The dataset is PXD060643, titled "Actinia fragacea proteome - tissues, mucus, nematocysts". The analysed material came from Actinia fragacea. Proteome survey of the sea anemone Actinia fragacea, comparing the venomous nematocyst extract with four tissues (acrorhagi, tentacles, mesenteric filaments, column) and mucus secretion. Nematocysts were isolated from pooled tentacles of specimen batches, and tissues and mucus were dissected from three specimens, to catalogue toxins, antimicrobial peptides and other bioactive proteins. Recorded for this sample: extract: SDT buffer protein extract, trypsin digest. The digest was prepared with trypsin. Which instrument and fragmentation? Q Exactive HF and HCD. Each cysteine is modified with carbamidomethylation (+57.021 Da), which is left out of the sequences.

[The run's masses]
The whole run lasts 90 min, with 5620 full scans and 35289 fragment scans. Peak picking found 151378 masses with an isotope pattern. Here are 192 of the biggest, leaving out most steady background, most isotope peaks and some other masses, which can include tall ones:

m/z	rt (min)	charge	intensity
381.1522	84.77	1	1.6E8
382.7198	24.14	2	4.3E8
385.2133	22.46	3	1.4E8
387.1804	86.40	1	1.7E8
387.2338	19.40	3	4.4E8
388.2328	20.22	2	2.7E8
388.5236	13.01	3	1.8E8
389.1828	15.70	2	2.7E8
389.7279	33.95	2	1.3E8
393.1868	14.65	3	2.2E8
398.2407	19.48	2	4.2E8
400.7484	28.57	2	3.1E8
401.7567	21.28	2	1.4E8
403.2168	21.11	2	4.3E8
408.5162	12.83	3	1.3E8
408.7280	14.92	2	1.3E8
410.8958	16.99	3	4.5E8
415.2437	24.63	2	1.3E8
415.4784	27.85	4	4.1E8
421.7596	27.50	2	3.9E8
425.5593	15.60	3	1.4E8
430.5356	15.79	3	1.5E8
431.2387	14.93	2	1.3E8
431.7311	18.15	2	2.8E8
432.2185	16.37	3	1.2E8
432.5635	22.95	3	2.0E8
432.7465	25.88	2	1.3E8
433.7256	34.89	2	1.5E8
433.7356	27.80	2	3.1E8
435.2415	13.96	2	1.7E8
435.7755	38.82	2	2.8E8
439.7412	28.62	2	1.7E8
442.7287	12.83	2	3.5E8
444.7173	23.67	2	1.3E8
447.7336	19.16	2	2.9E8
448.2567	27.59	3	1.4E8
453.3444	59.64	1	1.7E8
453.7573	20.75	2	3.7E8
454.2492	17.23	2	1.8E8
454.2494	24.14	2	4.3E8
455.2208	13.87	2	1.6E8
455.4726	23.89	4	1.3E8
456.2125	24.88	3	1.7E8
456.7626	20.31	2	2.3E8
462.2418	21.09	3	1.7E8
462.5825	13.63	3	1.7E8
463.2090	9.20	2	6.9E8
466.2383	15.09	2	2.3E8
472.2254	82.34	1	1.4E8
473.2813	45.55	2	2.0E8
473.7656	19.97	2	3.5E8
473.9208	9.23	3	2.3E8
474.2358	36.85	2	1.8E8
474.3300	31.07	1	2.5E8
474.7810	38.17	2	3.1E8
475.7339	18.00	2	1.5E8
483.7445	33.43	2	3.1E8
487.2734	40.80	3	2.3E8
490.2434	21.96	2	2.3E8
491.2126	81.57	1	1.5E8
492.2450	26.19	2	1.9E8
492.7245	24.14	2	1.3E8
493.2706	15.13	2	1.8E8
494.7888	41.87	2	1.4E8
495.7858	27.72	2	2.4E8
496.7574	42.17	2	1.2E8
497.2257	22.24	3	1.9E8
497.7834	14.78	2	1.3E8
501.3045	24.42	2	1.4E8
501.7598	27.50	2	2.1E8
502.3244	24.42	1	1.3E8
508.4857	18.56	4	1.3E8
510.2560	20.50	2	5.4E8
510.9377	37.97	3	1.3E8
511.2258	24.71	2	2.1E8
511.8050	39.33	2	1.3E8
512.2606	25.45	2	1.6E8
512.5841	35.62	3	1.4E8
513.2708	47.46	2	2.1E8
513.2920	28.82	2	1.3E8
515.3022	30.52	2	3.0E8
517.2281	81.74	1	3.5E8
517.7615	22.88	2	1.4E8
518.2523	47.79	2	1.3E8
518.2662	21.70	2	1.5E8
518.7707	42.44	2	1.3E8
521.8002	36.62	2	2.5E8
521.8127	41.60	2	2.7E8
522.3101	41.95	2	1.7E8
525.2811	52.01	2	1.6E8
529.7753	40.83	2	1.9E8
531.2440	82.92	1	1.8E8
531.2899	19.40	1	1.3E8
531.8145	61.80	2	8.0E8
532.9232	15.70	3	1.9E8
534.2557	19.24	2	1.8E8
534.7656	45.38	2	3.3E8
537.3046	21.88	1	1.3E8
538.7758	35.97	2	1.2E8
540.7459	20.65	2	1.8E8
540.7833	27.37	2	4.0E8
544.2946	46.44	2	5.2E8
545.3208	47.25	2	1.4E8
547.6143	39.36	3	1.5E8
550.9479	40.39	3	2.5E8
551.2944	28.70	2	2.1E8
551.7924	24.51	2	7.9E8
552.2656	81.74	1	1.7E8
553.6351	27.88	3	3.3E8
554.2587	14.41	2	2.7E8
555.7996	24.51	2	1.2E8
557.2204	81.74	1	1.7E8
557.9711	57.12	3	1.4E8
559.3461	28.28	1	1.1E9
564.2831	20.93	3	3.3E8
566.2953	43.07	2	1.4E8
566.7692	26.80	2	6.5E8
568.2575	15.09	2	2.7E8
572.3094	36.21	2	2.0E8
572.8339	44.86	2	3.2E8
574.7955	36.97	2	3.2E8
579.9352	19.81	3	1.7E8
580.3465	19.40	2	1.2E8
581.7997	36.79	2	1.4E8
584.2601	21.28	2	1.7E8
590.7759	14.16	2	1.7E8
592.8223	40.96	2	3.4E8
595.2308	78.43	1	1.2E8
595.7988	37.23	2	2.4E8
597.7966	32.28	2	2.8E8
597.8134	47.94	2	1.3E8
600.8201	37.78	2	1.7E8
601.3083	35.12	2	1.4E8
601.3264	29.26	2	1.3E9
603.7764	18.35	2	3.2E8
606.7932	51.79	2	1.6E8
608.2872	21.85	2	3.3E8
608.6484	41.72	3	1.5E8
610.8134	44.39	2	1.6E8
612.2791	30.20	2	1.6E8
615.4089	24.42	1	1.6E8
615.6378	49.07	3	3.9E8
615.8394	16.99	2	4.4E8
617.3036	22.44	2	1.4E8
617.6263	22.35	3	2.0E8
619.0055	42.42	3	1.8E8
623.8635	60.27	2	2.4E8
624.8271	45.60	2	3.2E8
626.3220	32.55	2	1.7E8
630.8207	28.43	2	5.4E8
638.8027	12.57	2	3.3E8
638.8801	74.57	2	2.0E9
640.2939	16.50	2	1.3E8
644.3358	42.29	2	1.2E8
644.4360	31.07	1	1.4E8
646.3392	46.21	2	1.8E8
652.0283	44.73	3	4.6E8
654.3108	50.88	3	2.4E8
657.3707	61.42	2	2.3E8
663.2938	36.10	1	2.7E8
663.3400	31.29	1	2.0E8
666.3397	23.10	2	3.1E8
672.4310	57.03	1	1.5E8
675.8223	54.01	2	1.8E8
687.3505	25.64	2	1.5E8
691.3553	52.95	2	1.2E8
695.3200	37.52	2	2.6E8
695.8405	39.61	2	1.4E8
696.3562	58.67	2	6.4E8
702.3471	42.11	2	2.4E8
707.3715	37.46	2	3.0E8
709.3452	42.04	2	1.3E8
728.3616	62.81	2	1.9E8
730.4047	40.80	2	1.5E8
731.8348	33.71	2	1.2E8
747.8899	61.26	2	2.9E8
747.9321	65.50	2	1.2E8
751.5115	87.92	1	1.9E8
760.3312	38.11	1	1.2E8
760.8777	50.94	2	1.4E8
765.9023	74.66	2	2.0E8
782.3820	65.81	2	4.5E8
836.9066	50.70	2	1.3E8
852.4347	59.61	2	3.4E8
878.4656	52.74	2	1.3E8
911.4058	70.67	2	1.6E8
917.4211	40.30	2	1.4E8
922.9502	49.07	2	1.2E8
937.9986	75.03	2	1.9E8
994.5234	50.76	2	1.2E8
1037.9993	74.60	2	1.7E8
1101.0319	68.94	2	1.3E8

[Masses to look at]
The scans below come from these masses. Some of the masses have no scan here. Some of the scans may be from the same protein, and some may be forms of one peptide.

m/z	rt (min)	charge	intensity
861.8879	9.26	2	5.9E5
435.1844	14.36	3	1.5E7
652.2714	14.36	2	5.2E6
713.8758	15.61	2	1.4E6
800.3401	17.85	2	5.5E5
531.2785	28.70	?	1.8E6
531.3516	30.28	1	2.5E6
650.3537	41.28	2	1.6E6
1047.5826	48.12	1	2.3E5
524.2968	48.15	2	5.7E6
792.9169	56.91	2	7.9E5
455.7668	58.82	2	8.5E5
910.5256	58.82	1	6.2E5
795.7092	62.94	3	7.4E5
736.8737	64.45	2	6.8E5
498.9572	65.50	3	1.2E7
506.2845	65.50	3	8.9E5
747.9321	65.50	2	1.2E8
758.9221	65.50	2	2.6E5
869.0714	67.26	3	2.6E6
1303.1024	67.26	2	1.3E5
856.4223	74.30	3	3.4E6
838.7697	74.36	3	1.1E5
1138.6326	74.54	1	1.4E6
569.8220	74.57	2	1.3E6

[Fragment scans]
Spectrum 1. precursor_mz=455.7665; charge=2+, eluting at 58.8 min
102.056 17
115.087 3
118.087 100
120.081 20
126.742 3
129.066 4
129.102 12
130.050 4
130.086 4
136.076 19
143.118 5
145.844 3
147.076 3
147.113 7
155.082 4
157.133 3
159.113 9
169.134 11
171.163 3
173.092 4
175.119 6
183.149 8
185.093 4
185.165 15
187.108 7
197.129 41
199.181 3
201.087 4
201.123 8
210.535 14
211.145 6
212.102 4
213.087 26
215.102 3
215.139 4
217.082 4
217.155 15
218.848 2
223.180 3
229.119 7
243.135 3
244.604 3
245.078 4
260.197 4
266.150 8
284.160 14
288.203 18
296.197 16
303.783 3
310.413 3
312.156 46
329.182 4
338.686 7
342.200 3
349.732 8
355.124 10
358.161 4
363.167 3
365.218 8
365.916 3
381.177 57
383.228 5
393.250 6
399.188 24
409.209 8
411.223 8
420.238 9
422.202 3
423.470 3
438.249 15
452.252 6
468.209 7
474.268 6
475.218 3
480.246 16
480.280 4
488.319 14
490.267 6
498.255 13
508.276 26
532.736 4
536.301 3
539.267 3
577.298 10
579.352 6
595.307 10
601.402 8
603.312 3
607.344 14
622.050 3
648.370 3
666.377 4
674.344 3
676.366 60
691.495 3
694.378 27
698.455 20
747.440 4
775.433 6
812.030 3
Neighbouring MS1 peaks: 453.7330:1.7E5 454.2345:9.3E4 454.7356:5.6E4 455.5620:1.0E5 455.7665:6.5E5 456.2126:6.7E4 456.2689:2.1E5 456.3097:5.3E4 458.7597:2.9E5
Peak assignments: y(1) +V (118.09), y(2) +V (217.16), b(2) +VP (197.13), b(3) +V (296.20), b(4) +P (393.25), b(5) +D (508.28), b(6) +V (607.34), b(7) +S (694.38), b(5)-H2O (490.27), b(7)-H2O (676.37), b(8)-H2O (775.43), a(2) (169.13), a(5) (480.28), a(6) (579.35), int(VPD) (312.16), int(PDVS) (399.19), int(PVPD) (409.21), int(VPDV) (411.22), int(PDVSV) (498.26), int(PVPDVS) (595.31)
ID: VPVPDVSVV (99%)
Source protein: Glyceraldehyde-3-phosphate dehydrogenase (LOC116300146, A0A6P8I9T7, Actinia tenebrosa)

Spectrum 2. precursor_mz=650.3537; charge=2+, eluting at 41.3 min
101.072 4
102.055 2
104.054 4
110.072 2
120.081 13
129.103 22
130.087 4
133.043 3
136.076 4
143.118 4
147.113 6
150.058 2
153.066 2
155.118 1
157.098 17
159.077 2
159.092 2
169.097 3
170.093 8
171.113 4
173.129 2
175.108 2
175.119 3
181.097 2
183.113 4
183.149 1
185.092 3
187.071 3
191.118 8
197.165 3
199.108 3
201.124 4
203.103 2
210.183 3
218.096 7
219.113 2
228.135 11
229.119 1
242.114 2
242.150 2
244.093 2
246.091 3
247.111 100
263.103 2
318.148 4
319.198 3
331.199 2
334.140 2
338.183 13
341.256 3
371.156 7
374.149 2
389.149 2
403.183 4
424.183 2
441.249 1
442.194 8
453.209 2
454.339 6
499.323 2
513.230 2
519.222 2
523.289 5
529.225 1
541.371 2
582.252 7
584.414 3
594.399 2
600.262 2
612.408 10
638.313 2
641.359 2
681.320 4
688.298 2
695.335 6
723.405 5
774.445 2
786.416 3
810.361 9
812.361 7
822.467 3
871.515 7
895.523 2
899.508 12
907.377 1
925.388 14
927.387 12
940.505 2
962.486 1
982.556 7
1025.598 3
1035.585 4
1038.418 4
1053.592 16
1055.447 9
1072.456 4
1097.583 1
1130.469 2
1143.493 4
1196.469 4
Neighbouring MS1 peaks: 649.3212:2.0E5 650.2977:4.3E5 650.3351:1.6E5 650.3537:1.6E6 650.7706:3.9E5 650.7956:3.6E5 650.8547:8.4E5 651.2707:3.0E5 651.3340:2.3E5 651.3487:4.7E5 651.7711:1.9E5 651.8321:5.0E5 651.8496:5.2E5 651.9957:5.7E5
Peak assignments: y(1) +M (150.06), y(2) +P (247.11), y(3) +A (318.15), y(7) (688.30), b(3) +KVI (341.26), b(4) +I (454.34), b(5) +S (541.37), b(6) +A (612.41), b(10) (982.56), b(11) +A (1053.59), b(6)-H2O (594.40), b(11)-H2O (1035.59), a(6) (584.41), a(11) (1025.60), int(PSAD) (371.16), int(PSADA) (442.19), imm. M (104.05)
ID: KVIISAPSADAPM (99%)
Source protein: Glyceraldehyde-3-phosphate dehydrogenase (LOC116300146, A0A6P8I9T7, Actinia tenebrosa)

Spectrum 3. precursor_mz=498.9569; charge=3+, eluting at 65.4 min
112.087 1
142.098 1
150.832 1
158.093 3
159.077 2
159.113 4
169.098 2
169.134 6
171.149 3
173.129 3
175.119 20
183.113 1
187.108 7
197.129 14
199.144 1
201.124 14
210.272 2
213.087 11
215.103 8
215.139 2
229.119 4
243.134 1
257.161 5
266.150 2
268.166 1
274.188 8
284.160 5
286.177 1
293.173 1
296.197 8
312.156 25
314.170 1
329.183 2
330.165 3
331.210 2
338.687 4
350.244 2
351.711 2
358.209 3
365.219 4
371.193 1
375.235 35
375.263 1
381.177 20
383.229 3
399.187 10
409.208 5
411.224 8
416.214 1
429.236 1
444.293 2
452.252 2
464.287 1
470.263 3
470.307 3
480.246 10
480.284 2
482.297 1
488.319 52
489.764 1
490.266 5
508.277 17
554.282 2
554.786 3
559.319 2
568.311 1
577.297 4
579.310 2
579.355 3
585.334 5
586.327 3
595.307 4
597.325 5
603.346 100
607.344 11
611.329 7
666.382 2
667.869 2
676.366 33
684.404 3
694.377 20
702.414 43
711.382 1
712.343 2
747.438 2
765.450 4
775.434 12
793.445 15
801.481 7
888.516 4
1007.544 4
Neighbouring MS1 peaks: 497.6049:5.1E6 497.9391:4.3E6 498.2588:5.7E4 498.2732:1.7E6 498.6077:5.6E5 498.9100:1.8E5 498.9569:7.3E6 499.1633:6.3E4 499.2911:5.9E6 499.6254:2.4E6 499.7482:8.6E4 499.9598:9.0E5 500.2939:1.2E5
Compared with scan 1, this peptide measures about 584.33 Da heavier. The peaks in common include that scan's b(2), b(3), b(5), b(6) and b(7). Shifted by that mass: scan 1's y(1) to 702.41 (y(6) here), y(2) to 801.48 (y(7) here).
Peak assignments: y(1) +R (175.12), y(2) +V (274.19), y(3) +T (375.24), y(4) +L (488.32), y(5) +D (603.35), y(6) +V (702.41), y(6)++ (351.71), y(7) +V (801.48), y(8) +S (888.52), b(2) +VP (197.13), b(3) +V (296.20), b(5) +PD (508.28), b(6) +V (607.34), b(7) +S (694.38), b(8) +V (793.45), b(10) +VD (1007.54), y(1)-NH3 (158.09), y(2)-NH3 (257.16), y(3)-NH3 (358.21), y(4)-H2O (470.31), y(5)-H2O (585.33), y(5)-H2O++ (293.17), y(6)-H2O (684.40), b(5)-H2O (490.27), b(7)-H2O (676.37), b(8)-H2O (775.43), a(2) (169.13), a(5) (480.28), a(7) (666.38), a(8) (765.45), int(VS-CO) (159.11), int(VS-H2O) (169.10), int(VV-CO) (171.15), int(TV-CO) (173.13), int(TV-H2O) (183.11), int(VS) (187.11), int(VV) (199.14), int(TV) (201.12), int(PD) (213.09), int(DV) (215.10), int(LT) (215.14), int(DL) (229.12), int(VSV-H2O) (268.17), int(VSV) (286.18), int(VPD) (312.16), int(VVD) (314.17), int(DLT) (330.17), int(PDVS) (399.19), int(PVPD) (409.21), int(VPDV) (411.22), int(VDLT) (429.24), int(PVPDVS) (595.31), int(PDVSVV) (597.33), imm. R-NH3 (112.09)
ID: VPVPDVSVVDLTVR (98%)
Source protein: Glyceraldehyde-3-phosphate dehydrogenase (LOC116300146, A0A6P8I9T7, Actinia tenebrosa)

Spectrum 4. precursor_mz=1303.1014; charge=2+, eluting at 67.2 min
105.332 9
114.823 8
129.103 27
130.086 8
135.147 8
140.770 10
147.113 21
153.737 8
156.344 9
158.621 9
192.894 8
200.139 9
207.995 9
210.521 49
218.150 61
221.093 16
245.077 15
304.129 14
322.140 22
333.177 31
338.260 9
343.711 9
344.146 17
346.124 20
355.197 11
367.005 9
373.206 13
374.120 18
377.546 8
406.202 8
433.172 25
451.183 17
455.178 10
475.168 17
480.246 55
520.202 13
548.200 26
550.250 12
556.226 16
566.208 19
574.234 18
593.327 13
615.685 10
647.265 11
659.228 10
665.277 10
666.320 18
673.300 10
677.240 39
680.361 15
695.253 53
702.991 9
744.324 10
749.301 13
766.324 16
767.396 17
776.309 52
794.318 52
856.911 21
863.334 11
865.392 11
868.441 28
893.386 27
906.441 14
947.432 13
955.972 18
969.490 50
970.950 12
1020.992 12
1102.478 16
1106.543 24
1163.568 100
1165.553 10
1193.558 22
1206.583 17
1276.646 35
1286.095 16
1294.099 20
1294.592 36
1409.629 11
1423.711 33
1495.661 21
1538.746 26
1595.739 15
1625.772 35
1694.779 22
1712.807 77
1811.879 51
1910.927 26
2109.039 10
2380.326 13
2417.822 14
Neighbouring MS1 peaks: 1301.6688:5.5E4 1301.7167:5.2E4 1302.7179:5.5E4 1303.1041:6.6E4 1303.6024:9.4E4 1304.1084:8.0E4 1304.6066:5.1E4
Peak assignments: y(1) +K (147.11), y(2) +A (218.15), y(3) +D (333.18), y(4) +F (480.25), y(5) +I (593.33), y(6) +S (680.36), y(7) +S (767.40), y(8) +T (868.44), y(9) +T (969.49), y(10) +H (1106.54), y(11) +G (1163.57), y(12) +I (1276.65), y(13) +F (1423.71), y(14) +D (1538.75), y(15) +S (1625.77), y(16) +S (1712.81), y(16)++ (856.91), y(17) +V (1811.88), y(17)++ (906.44), y(18) +V (1910.93), y(18)++ (955.97), b(2) +GY (221.09), b(3) +T (322.14), b(4) +E (451.18), b(5) +D (566.21), b(6) +E (695.25), b(7) +V (794.32), b(8) +V (893.39), y(1)-H2O (129.10), y(1)-NH3 (130.09), y(2)-H2O (200.14), y(16)-H2O (1694.78), b(3)-H2O (304.13), b(4)-H2O (433.17), b(5)-H2O (548.20), b(6)-H2O (677.24), b(7)-H2O (776.31), a(7) (766.32), a(8) (865.39), parent-H2O++ (1294.10), parent-NH3++ (1294.59), int(ED) (245.08), int(DEV) (344.15), int(TED) (346.12), int(VVSS) (373.21), int(EDE) (374.12), int(TEDE) (475.17)
ID: GYTEDEVVSSDFIGHTTSSIFDAK (99%)
Source protein: Glyceraldehyde-3-phosphate dehydrogenase (LOC116300146, A0A6P8I9T7, Actinia tenebrosa)

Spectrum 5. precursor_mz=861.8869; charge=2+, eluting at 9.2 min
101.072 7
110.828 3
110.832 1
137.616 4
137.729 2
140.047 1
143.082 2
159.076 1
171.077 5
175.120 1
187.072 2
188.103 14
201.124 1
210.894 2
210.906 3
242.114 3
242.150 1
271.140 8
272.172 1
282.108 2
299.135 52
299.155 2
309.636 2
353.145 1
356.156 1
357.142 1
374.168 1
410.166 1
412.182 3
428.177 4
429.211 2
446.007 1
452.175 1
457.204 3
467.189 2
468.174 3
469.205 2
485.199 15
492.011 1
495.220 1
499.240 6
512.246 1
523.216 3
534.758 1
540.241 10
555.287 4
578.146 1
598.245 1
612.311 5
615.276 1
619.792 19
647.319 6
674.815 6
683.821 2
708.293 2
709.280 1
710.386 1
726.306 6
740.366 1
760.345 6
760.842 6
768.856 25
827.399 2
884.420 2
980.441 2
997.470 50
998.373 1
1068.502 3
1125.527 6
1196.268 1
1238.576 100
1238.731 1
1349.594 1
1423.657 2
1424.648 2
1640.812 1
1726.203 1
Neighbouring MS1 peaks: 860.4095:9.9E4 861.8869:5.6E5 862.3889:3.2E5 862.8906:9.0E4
Peak assignments: y(1) +R (175.12), y(2) +P (272.17), y(5) +P(+15.99)P(+15.99)G (555.29), y(6) +G (612.31), y(7) +Q (740.37), y(8) +S (827.40), y(9) +G (884.42), y(10) +P(+15.99) (997.47), y(10)++ (499.24), y(11) +A (1068.50), y(11)++ (534.76), y(12) +G (1125.53), y(13) +P(+15.99) (1238.58), y(13)++ (619.79), y(14)++ +Q (683.82), y(15) +G (1423.66), y(16)++ +P(+15.99) (768.86), b(2) +GE (187.07), b(4) +P(+15.99)G (357.14), b(5) +Q (485.20), b(6) +P(+15.99) (598.25), b(8) +GA (726.31), y(10)-NH3 (980.44), y(14)-H2O++ (674.82), y(16)-NH3++ (760.35), b(3)-H2O (282.11), b(5)-H2O (467.19), b(5)-NH3 (468.17), b(8)-H2O (708.29), b(8)-NH3 (709.28), a(2) (159.08), a(5) (457.20), int(P(+15.99)G-CO) (143.08), int(P(+15.99)G) (171.08), int(QP(+15.99)) (242.11), int(P(+15.99)GQ) (299.14), int(GQP(+15.99)G) (356.16), int(P(+15.99)GQP(+15.99)) (412.18), int(EP(+15.99)GQ) (428.18), int(P(+15.99)GQP(+15.99)G) (469.21), int(P(+15.99)GQP(+15.99)GA) (540.24), imm. Q (101.07), y(16)-NH3++ M+1 (760.84), y(15) M+1 (1424.65)
ID: GEP(+15.99)GQP(+15.99)GAP(+15.99)GSQGP(+15.99)P(+15.99)GPR (50%); or GEP(+15.99)GQP(+15.99)GAP(+15.99)GSQGPP(+15.99)GP(+15.99)R (20%)
The fragments leave the site open.
Source protein: Collagen alpha-1(I) chain-like isoform X1 (LOC116299574, A0A6P8IAA5, Actinia tenebrosa), if the peptide is right

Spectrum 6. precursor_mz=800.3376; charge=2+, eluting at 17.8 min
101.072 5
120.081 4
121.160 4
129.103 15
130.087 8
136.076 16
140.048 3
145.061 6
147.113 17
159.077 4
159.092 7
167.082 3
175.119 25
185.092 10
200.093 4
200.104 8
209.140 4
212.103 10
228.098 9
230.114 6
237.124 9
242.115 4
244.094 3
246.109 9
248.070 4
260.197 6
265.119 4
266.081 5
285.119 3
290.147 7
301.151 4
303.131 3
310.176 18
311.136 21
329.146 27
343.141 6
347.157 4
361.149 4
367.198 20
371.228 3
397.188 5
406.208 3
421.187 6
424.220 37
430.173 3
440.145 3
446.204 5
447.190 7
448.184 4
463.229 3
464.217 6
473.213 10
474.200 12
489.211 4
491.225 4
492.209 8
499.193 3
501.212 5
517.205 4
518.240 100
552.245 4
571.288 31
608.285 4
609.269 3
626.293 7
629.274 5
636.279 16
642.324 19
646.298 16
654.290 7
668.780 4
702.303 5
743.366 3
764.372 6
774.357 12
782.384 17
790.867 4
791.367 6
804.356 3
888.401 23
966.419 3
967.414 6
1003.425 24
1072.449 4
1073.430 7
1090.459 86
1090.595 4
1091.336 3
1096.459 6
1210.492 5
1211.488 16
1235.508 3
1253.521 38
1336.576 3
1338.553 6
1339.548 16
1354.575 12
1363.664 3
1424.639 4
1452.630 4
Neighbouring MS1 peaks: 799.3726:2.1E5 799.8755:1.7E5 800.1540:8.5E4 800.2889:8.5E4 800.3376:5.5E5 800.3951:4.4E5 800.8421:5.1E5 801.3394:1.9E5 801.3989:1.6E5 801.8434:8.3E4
Peak assignments: y(1) +R (175.12), y(2) +D (290.15), y(3) +M (421.19), y(4) +P (518.24), y(5) +Q (646.30), y(6) +Q (774.36), y(7) +N (888.40), y(8) +D (1003.43), y(9) +S (1090.46), y(10) +Y (1253.52), y(11) +T (1354.58), b(2) +SG (145.06), b(3) +T (246.11), b(4) +T (347.16), y(4)-NH3 (501.21), y(5)-NH3 (629.27), y(9)-H2O (1072.45), y(9)-NH3 (1073.43), y(10)-H2O (1235.51), y(11)-H2O++ (668.78), b(3)-H2O (228.10), b(4)-H2O (329.15), b(5)-H2O (492.21), int(GT) (159.08), int(TY-CO) (237.12), int(TY) (265.12), imm. Q (101.07), imm. Y (136.08)
ID: SGTTYSDNQQPMDR (99%)
Source protein: TOM1-like protein 2 isoform X1 (LOC116306054, A0A6P8IXP1, Actinia tenebrosa)

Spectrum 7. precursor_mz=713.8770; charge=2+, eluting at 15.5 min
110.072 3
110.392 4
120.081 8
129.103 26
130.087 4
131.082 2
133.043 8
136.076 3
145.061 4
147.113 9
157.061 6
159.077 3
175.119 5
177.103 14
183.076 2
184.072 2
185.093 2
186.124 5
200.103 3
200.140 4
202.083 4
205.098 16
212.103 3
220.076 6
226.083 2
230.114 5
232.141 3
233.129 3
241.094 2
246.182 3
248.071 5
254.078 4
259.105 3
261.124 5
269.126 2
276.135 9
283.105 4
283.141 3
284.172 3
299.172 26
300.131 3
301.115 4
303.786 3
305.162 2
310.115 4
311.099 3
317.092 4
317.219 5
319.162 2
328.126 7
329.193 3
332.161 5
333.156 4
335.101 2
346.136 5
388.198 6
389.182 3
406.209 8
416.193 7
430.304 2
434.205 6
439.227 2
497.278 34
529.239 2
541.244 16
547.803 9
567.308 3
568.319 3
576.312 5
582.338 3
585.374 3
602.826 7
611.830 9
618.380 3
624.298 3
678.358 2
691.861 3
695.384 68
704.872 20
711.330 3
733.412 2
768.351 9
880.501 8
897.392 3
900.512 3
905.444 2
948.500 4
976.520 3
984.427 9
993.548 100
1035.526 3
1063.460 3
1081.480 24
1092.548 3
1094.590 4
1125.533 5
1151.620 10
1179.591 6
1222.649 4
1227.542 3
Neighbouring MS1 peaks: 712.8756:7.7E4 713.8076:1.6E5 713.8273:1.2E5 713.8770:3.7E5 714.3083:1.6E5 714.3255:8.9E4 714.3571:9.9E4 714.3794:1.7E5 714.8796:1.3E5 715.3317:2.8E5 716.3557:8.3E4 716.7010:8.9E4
Peak assignments: y(1) +R (175.12), y(3) +GP (329.19), y(6) +GPV (582.34), y(7) +P(+15.99) (695.38), y(9) +GK (880.50), y(10) +P(+15.99) (993.55), y(10)++ (497.28), y(11) +T (1094.59), y(11)++ (547.80), y(12) +G (1151.62), y(12)++ (576.31), y(13) +A (1222.65), y(13)++ (611.83), b(2) +GF (205.10), b(3) +A (276.14), b(4) +G (333.16), b(5) +T (434.21), y(7)-NH3 (678.36), y(10)-NH3 (976.52), y(12)-H2O++ (567.31), y(13)-H2O++ (602.83), b(5)-H2O (416.19), b(6)-H2O (529.24), a(2) (177.10), a(4) (305.16), a(5) (406.21), parent-H2O++ (704.87), int(GT-CO) (131.08), int(GT) (159.08), int(GK) (186.12), int(AGT-H2O) (212.10), int(AGT) (230.11), int(P(+15.99)GK) (299.17), imm. F (120.08)
ID: GFAGTP(+15.99)GKP(+15.99)GPVGPR (75%)
Source protein: Collagen alpha-1(I) chain-like isoform X1 (LOC116299574, A0A6P8IAA5, Actinia tenebrosa), if the peptide is right

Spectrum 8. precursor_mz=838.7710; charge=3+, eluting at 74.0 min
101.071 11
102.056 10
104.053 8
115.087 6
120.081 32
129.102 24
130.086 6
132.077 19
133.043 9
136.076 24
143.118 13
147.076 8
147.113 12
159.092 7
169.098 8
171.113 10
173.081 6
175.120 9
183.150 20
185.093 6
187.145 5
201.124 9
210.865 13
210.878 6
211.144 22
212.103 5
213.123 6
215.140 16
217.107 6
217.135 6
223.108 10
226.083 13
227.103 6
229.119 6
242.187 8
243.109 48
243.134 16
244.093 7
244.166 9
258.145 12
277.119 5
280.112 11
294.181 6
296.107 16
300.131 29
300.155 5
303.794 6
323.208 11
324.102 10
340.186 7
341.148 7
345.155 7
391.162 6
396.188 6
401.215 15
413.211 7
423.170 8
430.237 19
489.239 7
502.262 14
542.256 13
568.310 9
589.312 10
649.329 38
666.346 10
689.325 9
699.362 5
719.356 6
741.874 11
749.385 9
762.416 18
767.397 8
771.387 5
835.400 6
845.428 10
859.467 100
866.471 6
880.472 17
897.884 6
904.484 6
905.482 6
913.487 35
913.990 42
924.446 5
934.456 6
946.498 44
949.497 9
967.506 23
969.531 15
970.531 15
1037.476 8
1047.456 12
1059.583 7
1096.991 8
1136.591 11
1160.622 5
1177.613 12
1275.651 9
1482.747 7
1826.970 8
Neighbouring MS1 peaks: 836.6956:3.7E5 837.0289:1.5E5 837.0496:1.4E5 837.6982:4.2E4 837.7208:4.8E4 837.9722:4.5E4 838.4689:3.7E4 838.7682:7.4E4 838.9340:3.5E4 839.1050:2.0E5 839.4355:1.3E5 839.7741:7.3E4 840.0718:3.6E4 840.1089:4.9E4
Peak assignments: y(1) +R (175.12), y(3) +PE (401.22), y(4) +T (502.26), y(5) +F (649.33), y(6) +I (762.42), y(7) +P (859.47), y(7)++ (430.24), y(8) +S (946.50), y(9) +L (1059.58), y(10) +T (1160.62), y(11) +D (1275.65), y(16)++ (913.49), y(20)++ (1136.59), b(2) +NQ (243.11), b(3) +G (300.13), b(4) +I (413.21), b(5) +E (542.26), b(6) +F (689.33), y(16)-H2O++ (904.48), b(2)-NH3 (226.08), b(4)-NH3 (396.19), b(13)-H2O++ (719.36), int(GIE) (300.16), int(PPK) (323.21), int(PPKDLD) (666.35), imm. Q (101.07), imm. E (102.06), imm. F (120.08), y(16)++ M+1 (913.99)
ID: NQGIEFPPKDLDTLSPIFTPER (99%)
Source protein: TOM1-like protein 2 isoform X1 (LOC116306054, A0A6P8IXP1, Actinia tenebrosa)

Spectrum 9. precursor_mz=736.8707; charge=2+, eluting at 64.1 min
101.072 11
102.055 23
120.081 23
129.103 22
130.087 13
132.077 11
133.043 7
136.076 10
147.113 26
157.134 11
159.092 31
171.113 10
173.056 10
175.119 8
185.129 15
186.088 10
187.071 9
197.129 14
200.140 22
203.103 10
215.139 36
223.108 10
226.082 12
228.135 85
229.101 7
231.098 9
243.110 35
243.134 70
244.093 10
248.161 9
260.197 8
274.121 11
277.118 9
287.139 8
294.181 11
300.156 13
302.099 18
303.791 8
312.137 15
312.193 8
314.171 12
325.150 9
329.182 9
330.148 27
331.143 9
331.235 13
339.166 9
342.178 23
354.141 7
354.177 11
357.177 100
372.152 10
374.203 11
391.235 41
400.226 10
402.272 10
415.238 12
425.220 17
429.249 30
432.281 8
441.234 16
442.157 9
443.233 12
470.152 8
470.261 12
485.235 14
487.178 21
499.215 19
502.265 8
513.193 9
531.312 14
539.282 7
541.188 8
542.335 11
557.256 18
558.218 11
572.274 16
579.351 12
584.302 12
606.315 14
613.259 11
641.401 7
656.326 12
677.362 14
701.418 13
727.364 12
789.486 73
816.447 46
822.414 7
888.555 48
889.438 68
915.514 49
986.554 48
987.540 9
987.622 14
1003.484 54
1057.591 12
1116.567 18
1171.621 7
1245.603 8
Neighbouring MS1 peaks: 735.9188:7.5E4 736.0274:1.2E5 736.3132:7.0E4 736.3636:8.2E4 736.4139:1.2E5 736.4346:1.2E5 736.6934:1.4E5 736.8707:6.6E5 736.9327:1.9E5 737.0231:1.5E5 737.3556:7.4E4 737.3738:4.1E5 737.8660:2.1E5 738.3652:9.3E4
Peak assignments: y(1) +K (147.11), y(2) +I (260.20), y(3) +A (331.24), y(4) +A (402.27), y(5) +E (531.31), y(7) +AV (701.42), y(8) +D (816.45), y(9) +V (915.51), y(10) +A (986.55), y(11) +A (1057.59), b(2) +DG (173.06), b(3) +E (302.10), b(5) +NA (487.18), b(6) +A (558.22), y(1)-H2O (129.10), y(1)-NH3 (130.09), b(5)-NH3 (470.15), b(6)-NH3 (541.19), imm. E (102.06)
ID: DGENAAVDAVEAAIK (90%)
Source protein: Isoaspartyl peptidase/L-asparaginase-like isoform X1 (LOC116297748, A0A6P8I302, Actinia tenebrosa)

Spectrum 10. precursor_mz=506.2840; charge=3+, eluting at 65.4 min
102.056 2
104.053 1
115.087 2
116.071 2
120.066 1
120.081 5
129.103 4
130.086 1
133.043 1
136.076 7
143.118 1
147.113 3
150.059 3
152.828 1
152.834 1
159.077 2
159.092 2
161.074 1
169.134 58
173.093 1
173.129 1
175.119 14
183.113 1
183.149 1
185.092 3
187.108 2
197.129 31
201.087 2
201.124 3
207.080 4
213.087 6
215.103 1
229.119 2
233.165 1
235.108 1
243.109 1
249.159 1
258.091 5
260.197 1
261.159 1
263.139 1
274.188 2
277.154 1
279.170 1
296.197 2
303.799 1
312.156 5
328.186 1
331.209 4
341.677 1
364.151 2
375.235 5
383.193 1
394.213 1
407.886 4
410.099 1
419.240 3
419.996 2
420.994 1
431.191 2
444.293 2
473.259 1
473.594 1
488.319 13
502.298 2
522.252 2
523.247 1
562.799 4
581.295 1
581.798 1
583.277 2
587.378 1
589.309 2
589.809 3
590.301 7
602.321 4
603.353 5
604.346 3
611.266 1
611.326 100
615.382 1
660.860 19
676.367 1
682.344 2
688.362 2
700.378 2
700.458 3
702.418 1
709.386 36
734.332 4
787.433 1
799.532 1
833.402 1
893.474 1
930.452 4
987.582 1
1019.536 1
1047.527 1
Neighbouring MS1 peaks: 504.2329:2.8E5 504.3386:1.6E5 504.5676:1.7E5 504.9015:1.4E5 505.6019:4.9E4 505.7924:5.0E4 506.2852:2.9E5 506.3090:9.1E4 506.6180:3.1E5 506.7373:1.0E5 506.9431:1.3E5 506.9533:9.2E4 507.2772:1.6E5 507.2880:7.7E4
Compared with scan 3, this peptide measures about 21.98 Da heavier. The peaks in common include that scan's b(2), b(3), y(1), y(2), y(3), y(4), y(5) and y(6).
Peak assignments: y(1) +R (175.12), y(2) +V (274.19), y(3) +T (375.24), y(4) +L (488.32), y(5) +D (603.35), y(6) +V (702.42), y(9) +VSV (987.58), y(10)++ +D(+21.98) (562.80), y(11)++ +P (611.33), y(11)+++ (407.89), y(12)++ +V (660.86), y(13)++ +P (709.39), y(13)+++ (473.26), b(2) +VP (197.13), b(3) +V (296.20), y(11)-H2O++ (602.32), y(13)-H2O++ (700.38), a(2) (169.13), int(TV-CO) (173.13), int(TV-H2O) (183.11), int(VS) (187.11), int(TV) (201.12), int(VD) (215.10), int(DL) (229.12), int(VDL) (328.19), int(PVPD(+21.98)) (431.19), y(13)+++ M+1 (473.59)
ID: VPVPDVSVVDLTVR and a sodium ion in place of a proton (+21.982 Da), position not fixed by the fragments (90%)
Source protein: Glyceraldehyde-3-phosphate dehydrogenase (LOC116300146, A0A6P8I9T7, Actinia tenebrosa)

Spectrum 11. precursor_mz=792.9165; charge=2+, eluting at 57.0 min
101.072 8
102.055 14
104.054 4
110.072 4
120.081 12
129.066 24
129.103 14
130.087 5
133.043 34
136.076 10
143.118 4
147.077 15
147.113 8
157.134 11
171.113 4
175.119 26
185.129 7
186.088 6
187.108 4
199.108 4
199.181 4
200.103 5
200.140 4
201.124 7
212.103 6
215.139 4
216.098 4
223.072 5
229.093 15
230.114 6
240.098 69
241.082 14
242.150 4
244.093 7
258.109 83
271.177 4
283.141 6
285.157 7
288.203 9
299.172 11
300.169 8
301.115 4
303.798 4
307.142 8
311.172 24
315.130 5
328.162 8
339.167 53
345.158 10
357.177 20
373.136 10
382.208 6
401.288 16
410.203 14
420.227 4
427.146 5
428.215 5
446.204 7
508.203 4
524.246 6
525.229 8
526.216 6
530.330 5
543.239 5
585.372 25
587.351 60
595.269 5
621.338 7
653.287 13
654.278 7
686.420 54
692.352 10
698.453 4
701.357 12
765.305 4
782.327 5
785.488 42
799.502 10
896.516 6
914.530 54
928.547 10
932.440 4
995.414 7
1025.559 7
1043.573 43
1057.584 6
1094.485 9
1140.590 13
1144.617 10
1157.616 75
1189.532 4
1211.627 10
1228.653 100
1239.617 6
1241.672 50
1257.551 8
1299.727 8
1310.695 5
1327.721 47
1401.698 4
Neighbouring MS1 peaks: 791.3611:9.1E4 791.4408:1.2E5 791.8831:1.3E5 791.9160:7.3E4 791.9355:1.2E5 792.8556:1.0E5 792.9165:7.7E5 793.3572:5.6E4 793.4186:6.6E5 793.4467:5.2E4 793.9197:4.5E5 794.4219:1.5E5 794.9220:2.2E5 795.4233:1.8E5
Peak assignments: y(1) +R (175.12), y(2) +L (288.20), y(3) +L (401.29), y(4) +E (530.33), y(5) +G (587.35), y(6) +V (686.42), y(7) +V (785.49), y(8) +E (914.53), y(9) +E (1043.57), y(10) +N (1157.62), y(11) +A (1228.65), y(12) +V (1327.72), b(2) +EQ (258.11), b(3) +V (357.18), b(4) +A (428.22), y(2)-NH3 (271.18), y(8)-H2O (896.52), y(9)-H2O (1025.56), y(10)-NH3 (1140.59), y(11)-NH3 (1211.63), y(12)-NH3 (1310.70), b(2)-H2O (240.10), b(2)-NH3 (241.08), b(3)-H2O (339.17), b(4)-H2O (410.20), b(5)-H2O (524.25), b(5)-NH3 (525.23), b(6)-H2O (653.29), b(6)-NH3 (654.28), b(7)-H2O (782.33), a(1) (102.06), a(2) (230.11), int(VA-CO) (143.12), int(VA) (171.11), int(AN) (186.09), int(NE-CO) (216.10), int(NE) (244.09), int(VAN) (285.16), int(QVA) (299.17), int(ANE) (315.13), int(NEE) (373.14), imm. Q (101.07)
ID: EQVANEEVVGELLR (99%)
Source protein: TOM1-like protein 2 isoform X1 (LOC116306054, A0A6P8IXP1, Actinia tenebrosa)

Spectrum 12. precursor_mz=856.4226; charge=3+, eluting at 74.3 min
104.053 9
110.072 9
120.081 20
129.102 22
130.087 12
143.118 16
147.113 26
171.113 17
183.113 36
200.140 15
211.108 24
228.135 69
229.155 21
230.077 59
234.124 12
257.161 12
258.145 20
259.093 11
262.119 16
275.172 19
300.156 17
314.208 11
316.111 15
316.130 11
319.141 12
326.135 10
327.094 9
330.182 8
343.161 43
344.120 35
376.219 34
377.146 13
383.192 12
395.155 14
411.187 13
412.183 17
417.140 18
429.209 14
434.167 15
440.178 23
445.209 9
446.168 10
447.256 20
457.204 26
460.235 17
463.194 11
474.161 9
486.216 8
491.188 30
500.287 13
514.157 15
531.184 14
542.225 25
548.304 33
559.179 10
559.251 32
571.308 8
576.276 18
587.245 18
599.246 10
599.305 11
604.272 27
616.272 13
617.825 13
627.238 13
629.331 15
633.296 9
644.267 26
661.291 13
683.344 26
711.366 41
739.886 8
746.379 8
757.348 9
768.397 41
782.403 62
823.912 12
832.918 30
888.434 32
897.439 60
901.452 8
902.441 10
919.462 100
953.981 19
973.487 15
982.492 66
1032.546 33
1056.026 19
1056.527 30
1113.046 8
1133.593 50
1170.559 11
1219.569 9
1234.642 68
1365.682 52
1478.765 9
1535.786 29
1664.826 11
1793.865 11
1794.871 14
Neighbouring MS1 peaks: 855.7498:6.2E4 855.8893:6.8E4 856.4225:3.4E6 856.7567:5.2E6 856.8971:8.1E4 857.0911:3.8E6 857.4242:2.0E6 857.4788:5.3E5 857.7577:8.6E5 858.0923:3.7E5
Peak assignments: y(1) +K (147.11), y(2) +Q (275.17), y(3) +T (376.22), y(4) +A (447.26), y(5) +T (548.30), y(6) +Y (711.37), y(7) +A (782.40), y(8) +H (919.46), y(8)++ (460.24), y(9) +I (1032.55), y(10) +T (1133.59), y(11) +T (1234.64), y(11)++ (617.83), y(12) +M (1365.68), y(12)++ (683.34), y(13) +L (1478.77), y(13)++ (739.89), y(14) +G (1535.79), y(14)++ (768.40), y(15) +E (1664.83), y(15)++ (832.92), y(16) +E (1793.87), y(16)++ (897.44), y(17)++ +I (953.98), y(18)++ +G (982.49), y(19)++ +F (1056.03), y(20)++ +N (1113.05), y(21)++ +D (1170.56), b(2) +IN (228.14), b(3) +D (343.16), b(4) +N (457.20), b(5) +F (604.27), b(6) +G (661.29), y(1)-H2O (129.10), y(1)-NH3 (130.09), y(2)-H2O (257.16), y(2)-NH3 (258.15), y(7)-NH3++ (383.19), y(8)-H2O (901.45), y(8)-NH3 (902.44), y(15)-H2O++ (823.91), y(16)-H2O++ (888.43), y(18)-H2O++ (973.49), b(2)-NH3 (211.11), b(3)-NH3 (326.14), b(4)-NH3 (440.18), b(5)-NH3 (587.25), b(6)-NH3 (644.27), b(7)-NH3 (757.35), a(2) (200.14), a(4) (429.21), a(5) (576.28), a(6) (633.30), int(GI-CO) (143.12), int(GI) (171.11), int(ND) (230.08), int(NF-CO) (234.12), int(EE) (259.09), int(NF) (262.12), int(GIE) (300.16), int(EEG) (316.11), int(NFG) (319.14), int(NDN) (344.12), int(DNF) (377.15), int(DNFG) (434.17), int(NDNF) (491.19), imm. M (104.05), imm. H (110.07), imm. F (120.08), y(19)++ M+1 (1056.53), y(16) M+1 (1794.87)
ID: INDNFGIEEGLMTTIHAYTATQK (99%)
Source protein: Glyceraldehyde-3-phosphate dehydrogenase (LOC116300146, A0A6P8I9T7, Actinia tenebrosa)

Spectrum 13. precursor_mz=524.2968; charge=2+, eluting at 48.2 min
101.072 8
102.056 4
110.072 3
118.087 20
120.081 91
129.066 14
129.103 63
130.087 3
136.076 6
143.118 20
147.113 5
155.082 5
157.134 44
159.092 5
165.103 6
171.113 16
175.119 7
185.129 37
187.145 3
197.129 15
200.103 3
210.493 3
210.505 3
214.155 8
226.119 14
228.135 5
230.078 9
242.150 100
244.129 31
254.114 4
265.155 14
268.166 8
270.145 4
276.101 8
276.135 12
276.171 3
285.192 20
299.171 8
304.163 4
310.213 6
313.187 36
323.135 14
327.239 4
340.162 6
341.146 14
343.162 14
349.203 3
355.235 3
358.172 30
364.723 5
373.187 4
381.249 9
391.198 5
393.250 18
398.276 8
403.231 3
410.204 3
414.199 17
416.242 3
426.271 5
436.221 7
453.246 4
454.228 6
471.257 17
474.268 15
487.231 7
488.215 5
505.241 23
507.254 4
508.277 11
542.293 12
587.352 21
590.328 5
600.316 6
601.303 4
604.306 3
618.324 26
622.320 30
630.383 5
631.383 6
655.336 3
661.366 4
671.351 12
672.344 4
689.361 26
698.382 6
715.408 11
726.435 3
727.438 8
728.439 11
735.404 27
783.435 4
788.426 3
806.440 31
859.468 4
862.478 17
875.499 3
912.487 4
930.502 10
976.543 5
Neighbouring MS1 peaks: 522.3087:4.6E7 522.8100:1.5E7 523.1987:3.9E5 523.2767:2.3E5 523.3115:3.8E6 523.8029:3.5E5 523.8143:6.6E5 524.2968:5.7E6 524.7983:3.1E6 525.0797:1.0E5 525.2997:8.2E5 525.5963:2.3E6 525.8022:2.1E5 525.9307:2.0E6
Peak assignments: y(1) +V (118.09), y(2) +F (265.16), y(3) +K (393.25), y(4) +D (508.28), y(5) +N (622.32), y(6) +L (735.40), y(7) +A (806.44), y(9) +GL (976.54), b(2) +AG (129.07), b(3) +L (242.15), b(4) +A (313.19), b(5) +L (426.27), b(7) +ND (655.34), b(8) +K (783.44), b(9) +F (930.50), y(5)-H2O (604.31), y(7)-H2O (788.43), b(9)-H2O (912.49), a(2) (101.07), a(3) (214.16), a(4) (285.19), a(5) (398.28), int(ALN) (299.17), int(LND) (343.16), int(GLAL) (355.24), int(NDK) (358.17), int(DKF) (391.20), int(ALND) (414.20), int(LNDK) (471.26), int(NDKF) (505.24), imm. F (120.08)
ID: AGLALNDKFV (99%)
Source protein: Glyceraldehyde-3-phosphate dehydrogenase (LOC116300146, A0A6P8I9T7, Actinia tenebrosa)

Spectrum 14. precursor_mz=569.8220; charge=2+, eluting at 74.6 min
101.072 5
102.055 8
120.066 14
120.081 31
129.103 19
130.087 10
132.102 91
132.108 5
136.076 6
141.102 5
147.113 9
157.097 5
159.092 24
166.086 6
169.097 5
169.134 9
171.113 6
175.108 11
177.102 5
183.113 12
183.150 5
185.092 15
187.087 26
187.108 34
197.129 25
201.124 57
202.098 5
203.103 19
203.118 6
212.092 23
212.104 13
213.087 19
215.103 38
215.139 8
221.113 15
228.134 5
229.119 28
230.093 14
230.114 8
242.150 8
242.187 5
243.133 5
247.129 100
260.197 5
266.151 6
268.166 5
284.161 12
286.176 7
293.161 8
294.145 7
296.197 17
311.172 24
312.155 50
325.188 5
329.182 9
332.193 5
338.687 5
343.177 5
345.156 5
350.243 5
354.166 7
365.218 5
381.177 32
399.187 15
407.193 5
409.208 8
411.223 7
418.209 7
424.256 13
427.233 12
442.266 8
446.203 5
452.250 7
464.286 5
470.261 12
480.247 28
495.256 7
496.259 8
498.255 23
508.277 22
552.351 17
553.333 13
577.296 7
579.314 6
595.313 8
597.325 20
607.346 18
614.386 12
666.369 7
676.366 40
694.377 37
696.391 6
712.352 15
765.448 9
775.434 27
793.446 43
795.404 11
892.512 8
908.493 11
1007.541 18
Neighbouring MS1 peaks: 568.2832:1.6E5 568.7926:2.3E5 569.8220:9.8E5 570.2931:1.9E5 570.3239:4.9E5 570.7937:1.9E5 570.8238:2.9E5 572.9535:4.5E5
Compared with scan 1, the neutral mass is about 228.11 Da heavier. Recurring here: scan 1's b(2), b(3), b(5), b(6) and b(7).
Peak assignments: y(1) +L (132.10), y(2) +D (247.13), b(2) +VP (197.13), b(3) +V (296.20), b(5) +PD (508.28), b(6) +V (607.35), b(7) +S (694.38), b(8) +V (793.45), b(9) +V (892.51), b(10) +D (1007.54), y(2)-H2O (229.12), b(7)-H2O (676.37), b(8)-H2O (775.43), a(2) (169.13), a(8) (765.45), int(VSV-H2O) (268.17), int(VSV) (286.18), int(VPD) (312.16), int(PDVS) (399.19), int(PVPD) (409.21), int(VPDV) (411.22), int(PDVSV) (498.26), int(PVPDVS) (595.31), int(PDVSVV) (597.33)
ID: VPVPDVSVVDL (99%)
Source protein: Glyceraldehyde-3-phosphate dehydrogenase (LOC116300146, A0A6P8I9T7, Actinia tenebrosa)

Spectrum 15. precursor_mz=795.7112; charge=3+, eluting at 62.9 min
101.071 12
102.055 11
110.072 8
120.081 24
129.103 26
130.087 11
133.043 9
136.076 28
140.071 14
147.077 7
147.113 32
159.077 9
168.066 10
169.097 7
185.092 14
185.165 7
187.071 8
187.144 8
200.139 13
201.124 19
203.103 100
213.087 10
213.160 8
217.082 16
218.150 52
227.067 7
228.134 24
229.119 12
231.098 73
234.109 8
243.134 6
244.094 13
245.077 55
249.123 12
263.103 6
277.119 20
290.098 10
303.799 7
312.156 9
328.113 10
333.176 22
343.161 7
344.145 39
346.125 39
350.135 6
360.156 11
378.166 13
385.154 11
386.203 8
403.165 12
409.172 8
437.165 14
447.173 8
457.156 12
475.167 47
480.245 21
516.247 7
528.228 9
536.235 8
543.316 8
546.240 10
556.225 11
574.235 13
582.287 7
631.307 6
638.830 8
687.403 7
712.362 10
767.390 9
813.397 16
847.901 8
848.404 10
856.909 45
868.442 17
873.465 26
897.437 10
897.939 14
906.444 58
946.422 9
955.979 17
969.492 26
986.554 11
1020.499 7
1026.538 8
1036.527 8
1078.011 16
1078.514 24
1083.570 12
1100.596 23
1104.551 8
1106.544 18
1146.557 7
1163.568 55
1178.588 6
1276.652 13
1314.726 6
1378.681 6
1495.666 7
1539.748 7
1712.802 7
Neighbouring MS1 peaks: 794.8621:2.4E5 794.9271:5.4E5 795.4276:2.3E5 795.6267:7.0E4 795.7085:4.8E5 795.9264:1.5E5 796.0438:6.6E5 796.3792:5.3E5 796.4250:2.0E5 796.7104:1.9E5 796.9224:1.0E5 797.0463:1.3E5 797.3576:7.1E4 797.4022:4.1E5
Relative to scan 4, this peptide measures about 220.08 Da lighter. The peaks in common include that scan's y(9), y(10), y(11), y(12), y(16), y(16)++, y(17)++ and y(18)++. Shifted by that mass: that scan's b(5) to 346.13 (b(3) here), b(6) to 475.17 (b(4) here), b(7) to 574.24 (b(5) here).
Peak assignments: y(1) +K (147.11), y(2) +A (218.15), y(3) +D (333.18), y(4) +F (480.25), y(7) +SSI (767.39), y(8) +T (868.44), y(9) +T (969.49), y(10) +H (1106.54), y(11) +G (1163.57), y(11)++ (582.29), y(12) +I (1276.65), y(12)++ (638.83), y(13)++ +F (712.36), y(15)++ +SD (813.40), y(16) +S (1712.80), y(16)++ (856.91), y(17)++ +V (906.44), y(18)++ +V (955.98), y(19)++ +E (1020.50), y(20)++ +D (1078.01), b(2) +TE (231.10), b(3) +D (346.13), b(4) +E (475.17), b(5) +V (574.24), y(1)-H2O (129.10), y(1)-NH3 (130.09), y(2)-H2O (200.14), y(2)-NH3 (201.12), y(16)-H2O++ (847.90), y(16)-NH3++ (848.40), y(17)-H2O++ (897.44), y(17)-NH3++ (897.94), b(2)-H2O (213.09), b(3)-H2O (328.11), b(4)-H2O (457.16), b(5)-H2O (556.23), a(2) (203.10), a(4) (447.17), a(5) (546.24), int(DA-CO) (159.08), int(DA) (187.07), int(ED-CO) (217.08), int(ED-H2O) (227.07), int(EV) (229.12), int(ED) (245.08), int(DF) (263.10), int(SSD) (290.10), int(DEV) (344.15), int(SDF) (350.14), int(SSDF) (437.17), imm. E (102.06), imm. H (110.07), imm. F (120.08), y(20)++ M+1 (1078.51)
ID: TEDEVVSSDFIGHTTSSIFDAK (99%)
Source protein: Glyceraldehyde-3-phosphate dehydrogenase (LOC116300146, A0A6P8I9T7, Actinia tenebrosa)

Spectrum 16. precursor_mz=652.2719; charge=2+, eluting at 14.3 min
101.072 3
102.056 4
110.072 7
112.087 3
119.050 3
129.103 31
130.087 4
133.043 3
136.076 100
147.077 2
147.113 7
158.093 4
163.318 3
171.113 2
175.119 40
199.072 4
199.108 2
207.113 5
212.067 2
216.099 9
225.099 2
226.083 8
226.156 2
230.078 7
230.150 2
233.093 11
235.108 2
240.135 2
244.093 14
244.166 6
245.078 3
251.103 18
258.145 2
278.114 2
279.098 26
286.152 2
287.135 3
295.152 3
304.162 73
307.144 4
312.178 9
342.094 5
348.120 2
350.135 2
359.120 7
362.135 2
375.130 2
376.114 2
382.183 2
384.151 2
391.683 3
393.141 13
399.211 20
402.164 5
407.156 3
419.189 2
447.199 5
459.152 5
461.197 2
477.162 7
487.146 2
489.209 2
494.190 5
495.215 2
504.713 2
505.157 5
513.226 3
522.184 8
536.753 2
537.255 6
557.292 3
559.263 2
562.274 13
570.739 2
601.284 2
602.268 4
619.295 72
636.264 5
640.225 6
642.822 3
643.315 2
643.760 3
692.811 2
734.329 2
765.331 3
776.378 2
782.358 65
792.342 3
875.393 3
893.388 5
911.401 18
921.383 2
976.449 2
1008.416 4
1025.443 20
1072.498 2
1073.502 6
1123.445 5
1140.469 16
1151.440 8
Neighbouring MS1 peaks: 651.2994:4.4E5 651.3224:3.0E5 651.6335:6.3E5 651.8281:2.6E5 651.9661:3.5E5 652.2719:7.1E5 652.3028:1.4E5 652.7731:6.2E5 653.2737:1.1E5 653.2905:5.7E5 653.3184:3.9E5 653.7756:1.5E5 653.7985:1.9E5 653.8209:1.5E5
Peak assignments: y(1) +R (175.12), y(2) +H (312.18), y(3) +S (399.21), y(4) +Y (562.27), y(5) +G (619.30), y(6) +Y (782.36), y(6)++ (391.68), y(7) +E (911.40), y(8) +N (1025.44), y(8)++ (513.23), y(9) +D (1140.47), y(9)++ (570.74), b(2) +YD (279.10), b(3) +N (393.14), b(4) +E (522.18), y(1)-NH3 (158.09), y(2)-NH3 (295.15), y(3)-NH3 (382.18), y(5)-H2O (601.28), y(5)-NH3 (602.27), y(6)-NH3 (765.33), y(7)-H2O (893.39), y(7)-H2O++ (447.20), y(8)-NH3 (1008.42), y(8)-NH3++ (504.71), y(9)-NH3 (1123.45), b(3)-H2O (375.13), b(3)-NH3 (376.11), b(4)-NH3 (505.16), a(2) (251.10), a(4) (494.19), parent-NH3++ (643.76), int(NE-CO) (216.10), int(SH) (225.10), int(NE-H2O) (226.08), int(DN) (230.08), int(NE) (244.09), int(EYG) (350.14), int(DNE) (359.12), int(NEY) (407.16), imm. E (102.06), imm. H (110.07), imm. R-NH3 (112.09), imm. Y (136.08)
ID: YDNEYGYSHR (99%)
Source protein: Glyceraldehyde-3-phosphate dehydrogenase (LOC116300146, A0A6P8I9T7, Actinia tenebrosa)

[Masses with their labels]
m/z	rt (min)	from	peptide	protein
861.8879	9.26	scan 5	GEP(+15.99)GQP(+15.99)GAP(+15.99)GSQGP(+15.99)P(+15.99)GPR (uncertain)	Collagen alpha-1(I) chain-like isoform X1 (A0A6P8IAA5), if the peptide is right
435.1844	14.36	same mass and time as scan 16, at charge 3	YDNEYGYSHR	Glyceraldehyde-3-phosphate dehydrogenase (A0A6P8I9T7)
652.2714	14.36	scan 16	YDNEYGYSHR	Glyceraldehyde-3-phosphate dehydrogenase (A0A6P8I9T7)
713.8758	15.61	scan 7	GFAGTP(+15.99)GKP(+15.99)GPVGPR (uncertain)	Collagen alpha-1(I) chain-like isoform X1 (A0A6P8IAA5), if the peptide is right
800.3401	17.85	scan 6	SGTTYSDNQQPMDR	TOM1-like protein 2 isoform X1 (A0A6P8IXP1)
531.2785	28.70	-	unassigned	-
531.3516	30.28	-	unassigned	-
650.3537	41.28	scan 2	KVIISAPSADAPM	Glyceraldehyde-3-phosphate dehydrogenase (A0A6P8I9T7)
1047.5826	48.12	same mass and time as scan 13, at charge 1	AGLALNDKFV	Glyceraldehyde-3-phosphate dehydrogenase (A0A6P8I9T7)
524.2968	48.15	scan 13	AGLALNDKFV	Glyceraldehyde-3-phosphate dehydrogenase (A0A6P8I9T7)
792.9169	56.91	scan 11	EQVANEEVVGELLR	TOM1-like protein 2 isoform X1 (A0A6P8IXP1)
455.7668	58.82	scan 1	VPVPDVSVV	Glyceraldehyde-3-phosphate dehydrogenase (A0A6P8I9T7)
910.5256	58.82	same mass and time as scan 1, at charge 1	VPVPDVSVV	Glyceraldehyde-3-phosphate dehydrogenase (A0A6P8I9T7)
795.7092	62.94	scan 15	TEDEVVSSDFIGHTTSSIFDAK	Glyceraldehyde-3-phosphate dehydrogenase (A0A6P8I9T7)
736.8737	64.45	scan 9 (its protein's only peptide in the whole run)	DGENAAVDAVEAAIK	Isoaspartyl peptidase/L-asparaginase-like isoform X1 (A0A6P8I302) (rests on one peptide)
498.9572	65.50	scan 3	VPVPDVSVVDLTVR	Glyceraldehyde-3-phosphate dehydrogenase (A0A6P8I9T7)
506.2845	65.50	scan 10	VPVPDVSVVDLTVR and a sodium ion in place of a proton (+21.982 Da), position not fixed by the fragments	Glyceraldehyde-3-phosphate dehydrogenase (A0A6P8I9T7)
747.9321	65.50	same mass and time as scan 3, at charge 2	VPVPDVSVVDLTVR	Glyceraldehyde-3-phosphate dehydrogenase (A0A6P8I9T7)
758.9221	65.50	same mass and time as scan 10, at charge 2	VPVPDVSVVDLTVR with a sodium ion in place of a proton (+21.982 Da); the site is not settled	Glyceraldehyde-3-phosphate dehydrogenase (A0A6P8I9T7)
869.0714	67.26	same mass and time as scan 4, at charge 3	GYTEDEVVSSDFIGHTTSSIFDAK	Glyceraldehyde-3-phosphate dehydrogenase (A0A6P8I9T7)
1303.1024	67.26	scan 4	GYTEDEVVSSDFIGHTTSSIFDAK	Glyceraldehyde-3-phosphate dehydrogenase (A0A6P8I9T7)
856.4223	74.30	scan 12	INDNFGIEEGLMTTIHAYTATQK	Glyceraldehyde-3-phosphate dehydrogenase (A0A6P8I9T7)
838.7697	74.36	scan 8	NQGIEFPPKDLDTLSPIFTPER	TOM1-like protein 2 isoform X1 (A0A6P8IXP1)
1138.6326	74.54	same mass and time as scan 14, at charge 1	VPVPDVSVVDL	Glyceraldehyde-3-phosphate dehydrogenase (A0A6P8I9T7)
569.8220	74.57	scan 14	VPVPDVSVVDL	Glyceraldehyde-3-phosphate dehydrogenase (A0A6P8I9T7)

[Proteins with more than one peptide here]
- Scans 1, 2, 3, 4, 10, 12, 13, 14, 15 and 16: 9 peptides of Glyceraldehyde-3-phosphate dehydrogenase (LOC116300146, A0A6P8I9T7, Actinia tenebrosa). These scans cover residues 117-129, 163-185, 234-247, 275-308 and 314-323 of its 335 residues.
- Scans 6, 8 and 11: 3 peptides of TOM1-like protein 2 isoform X1 (LOC116306054, A0A6P8IXP1, Actinia tenebrosa). These scans cover residues 146-167, 277-290 and 422-435 of its 553 residues.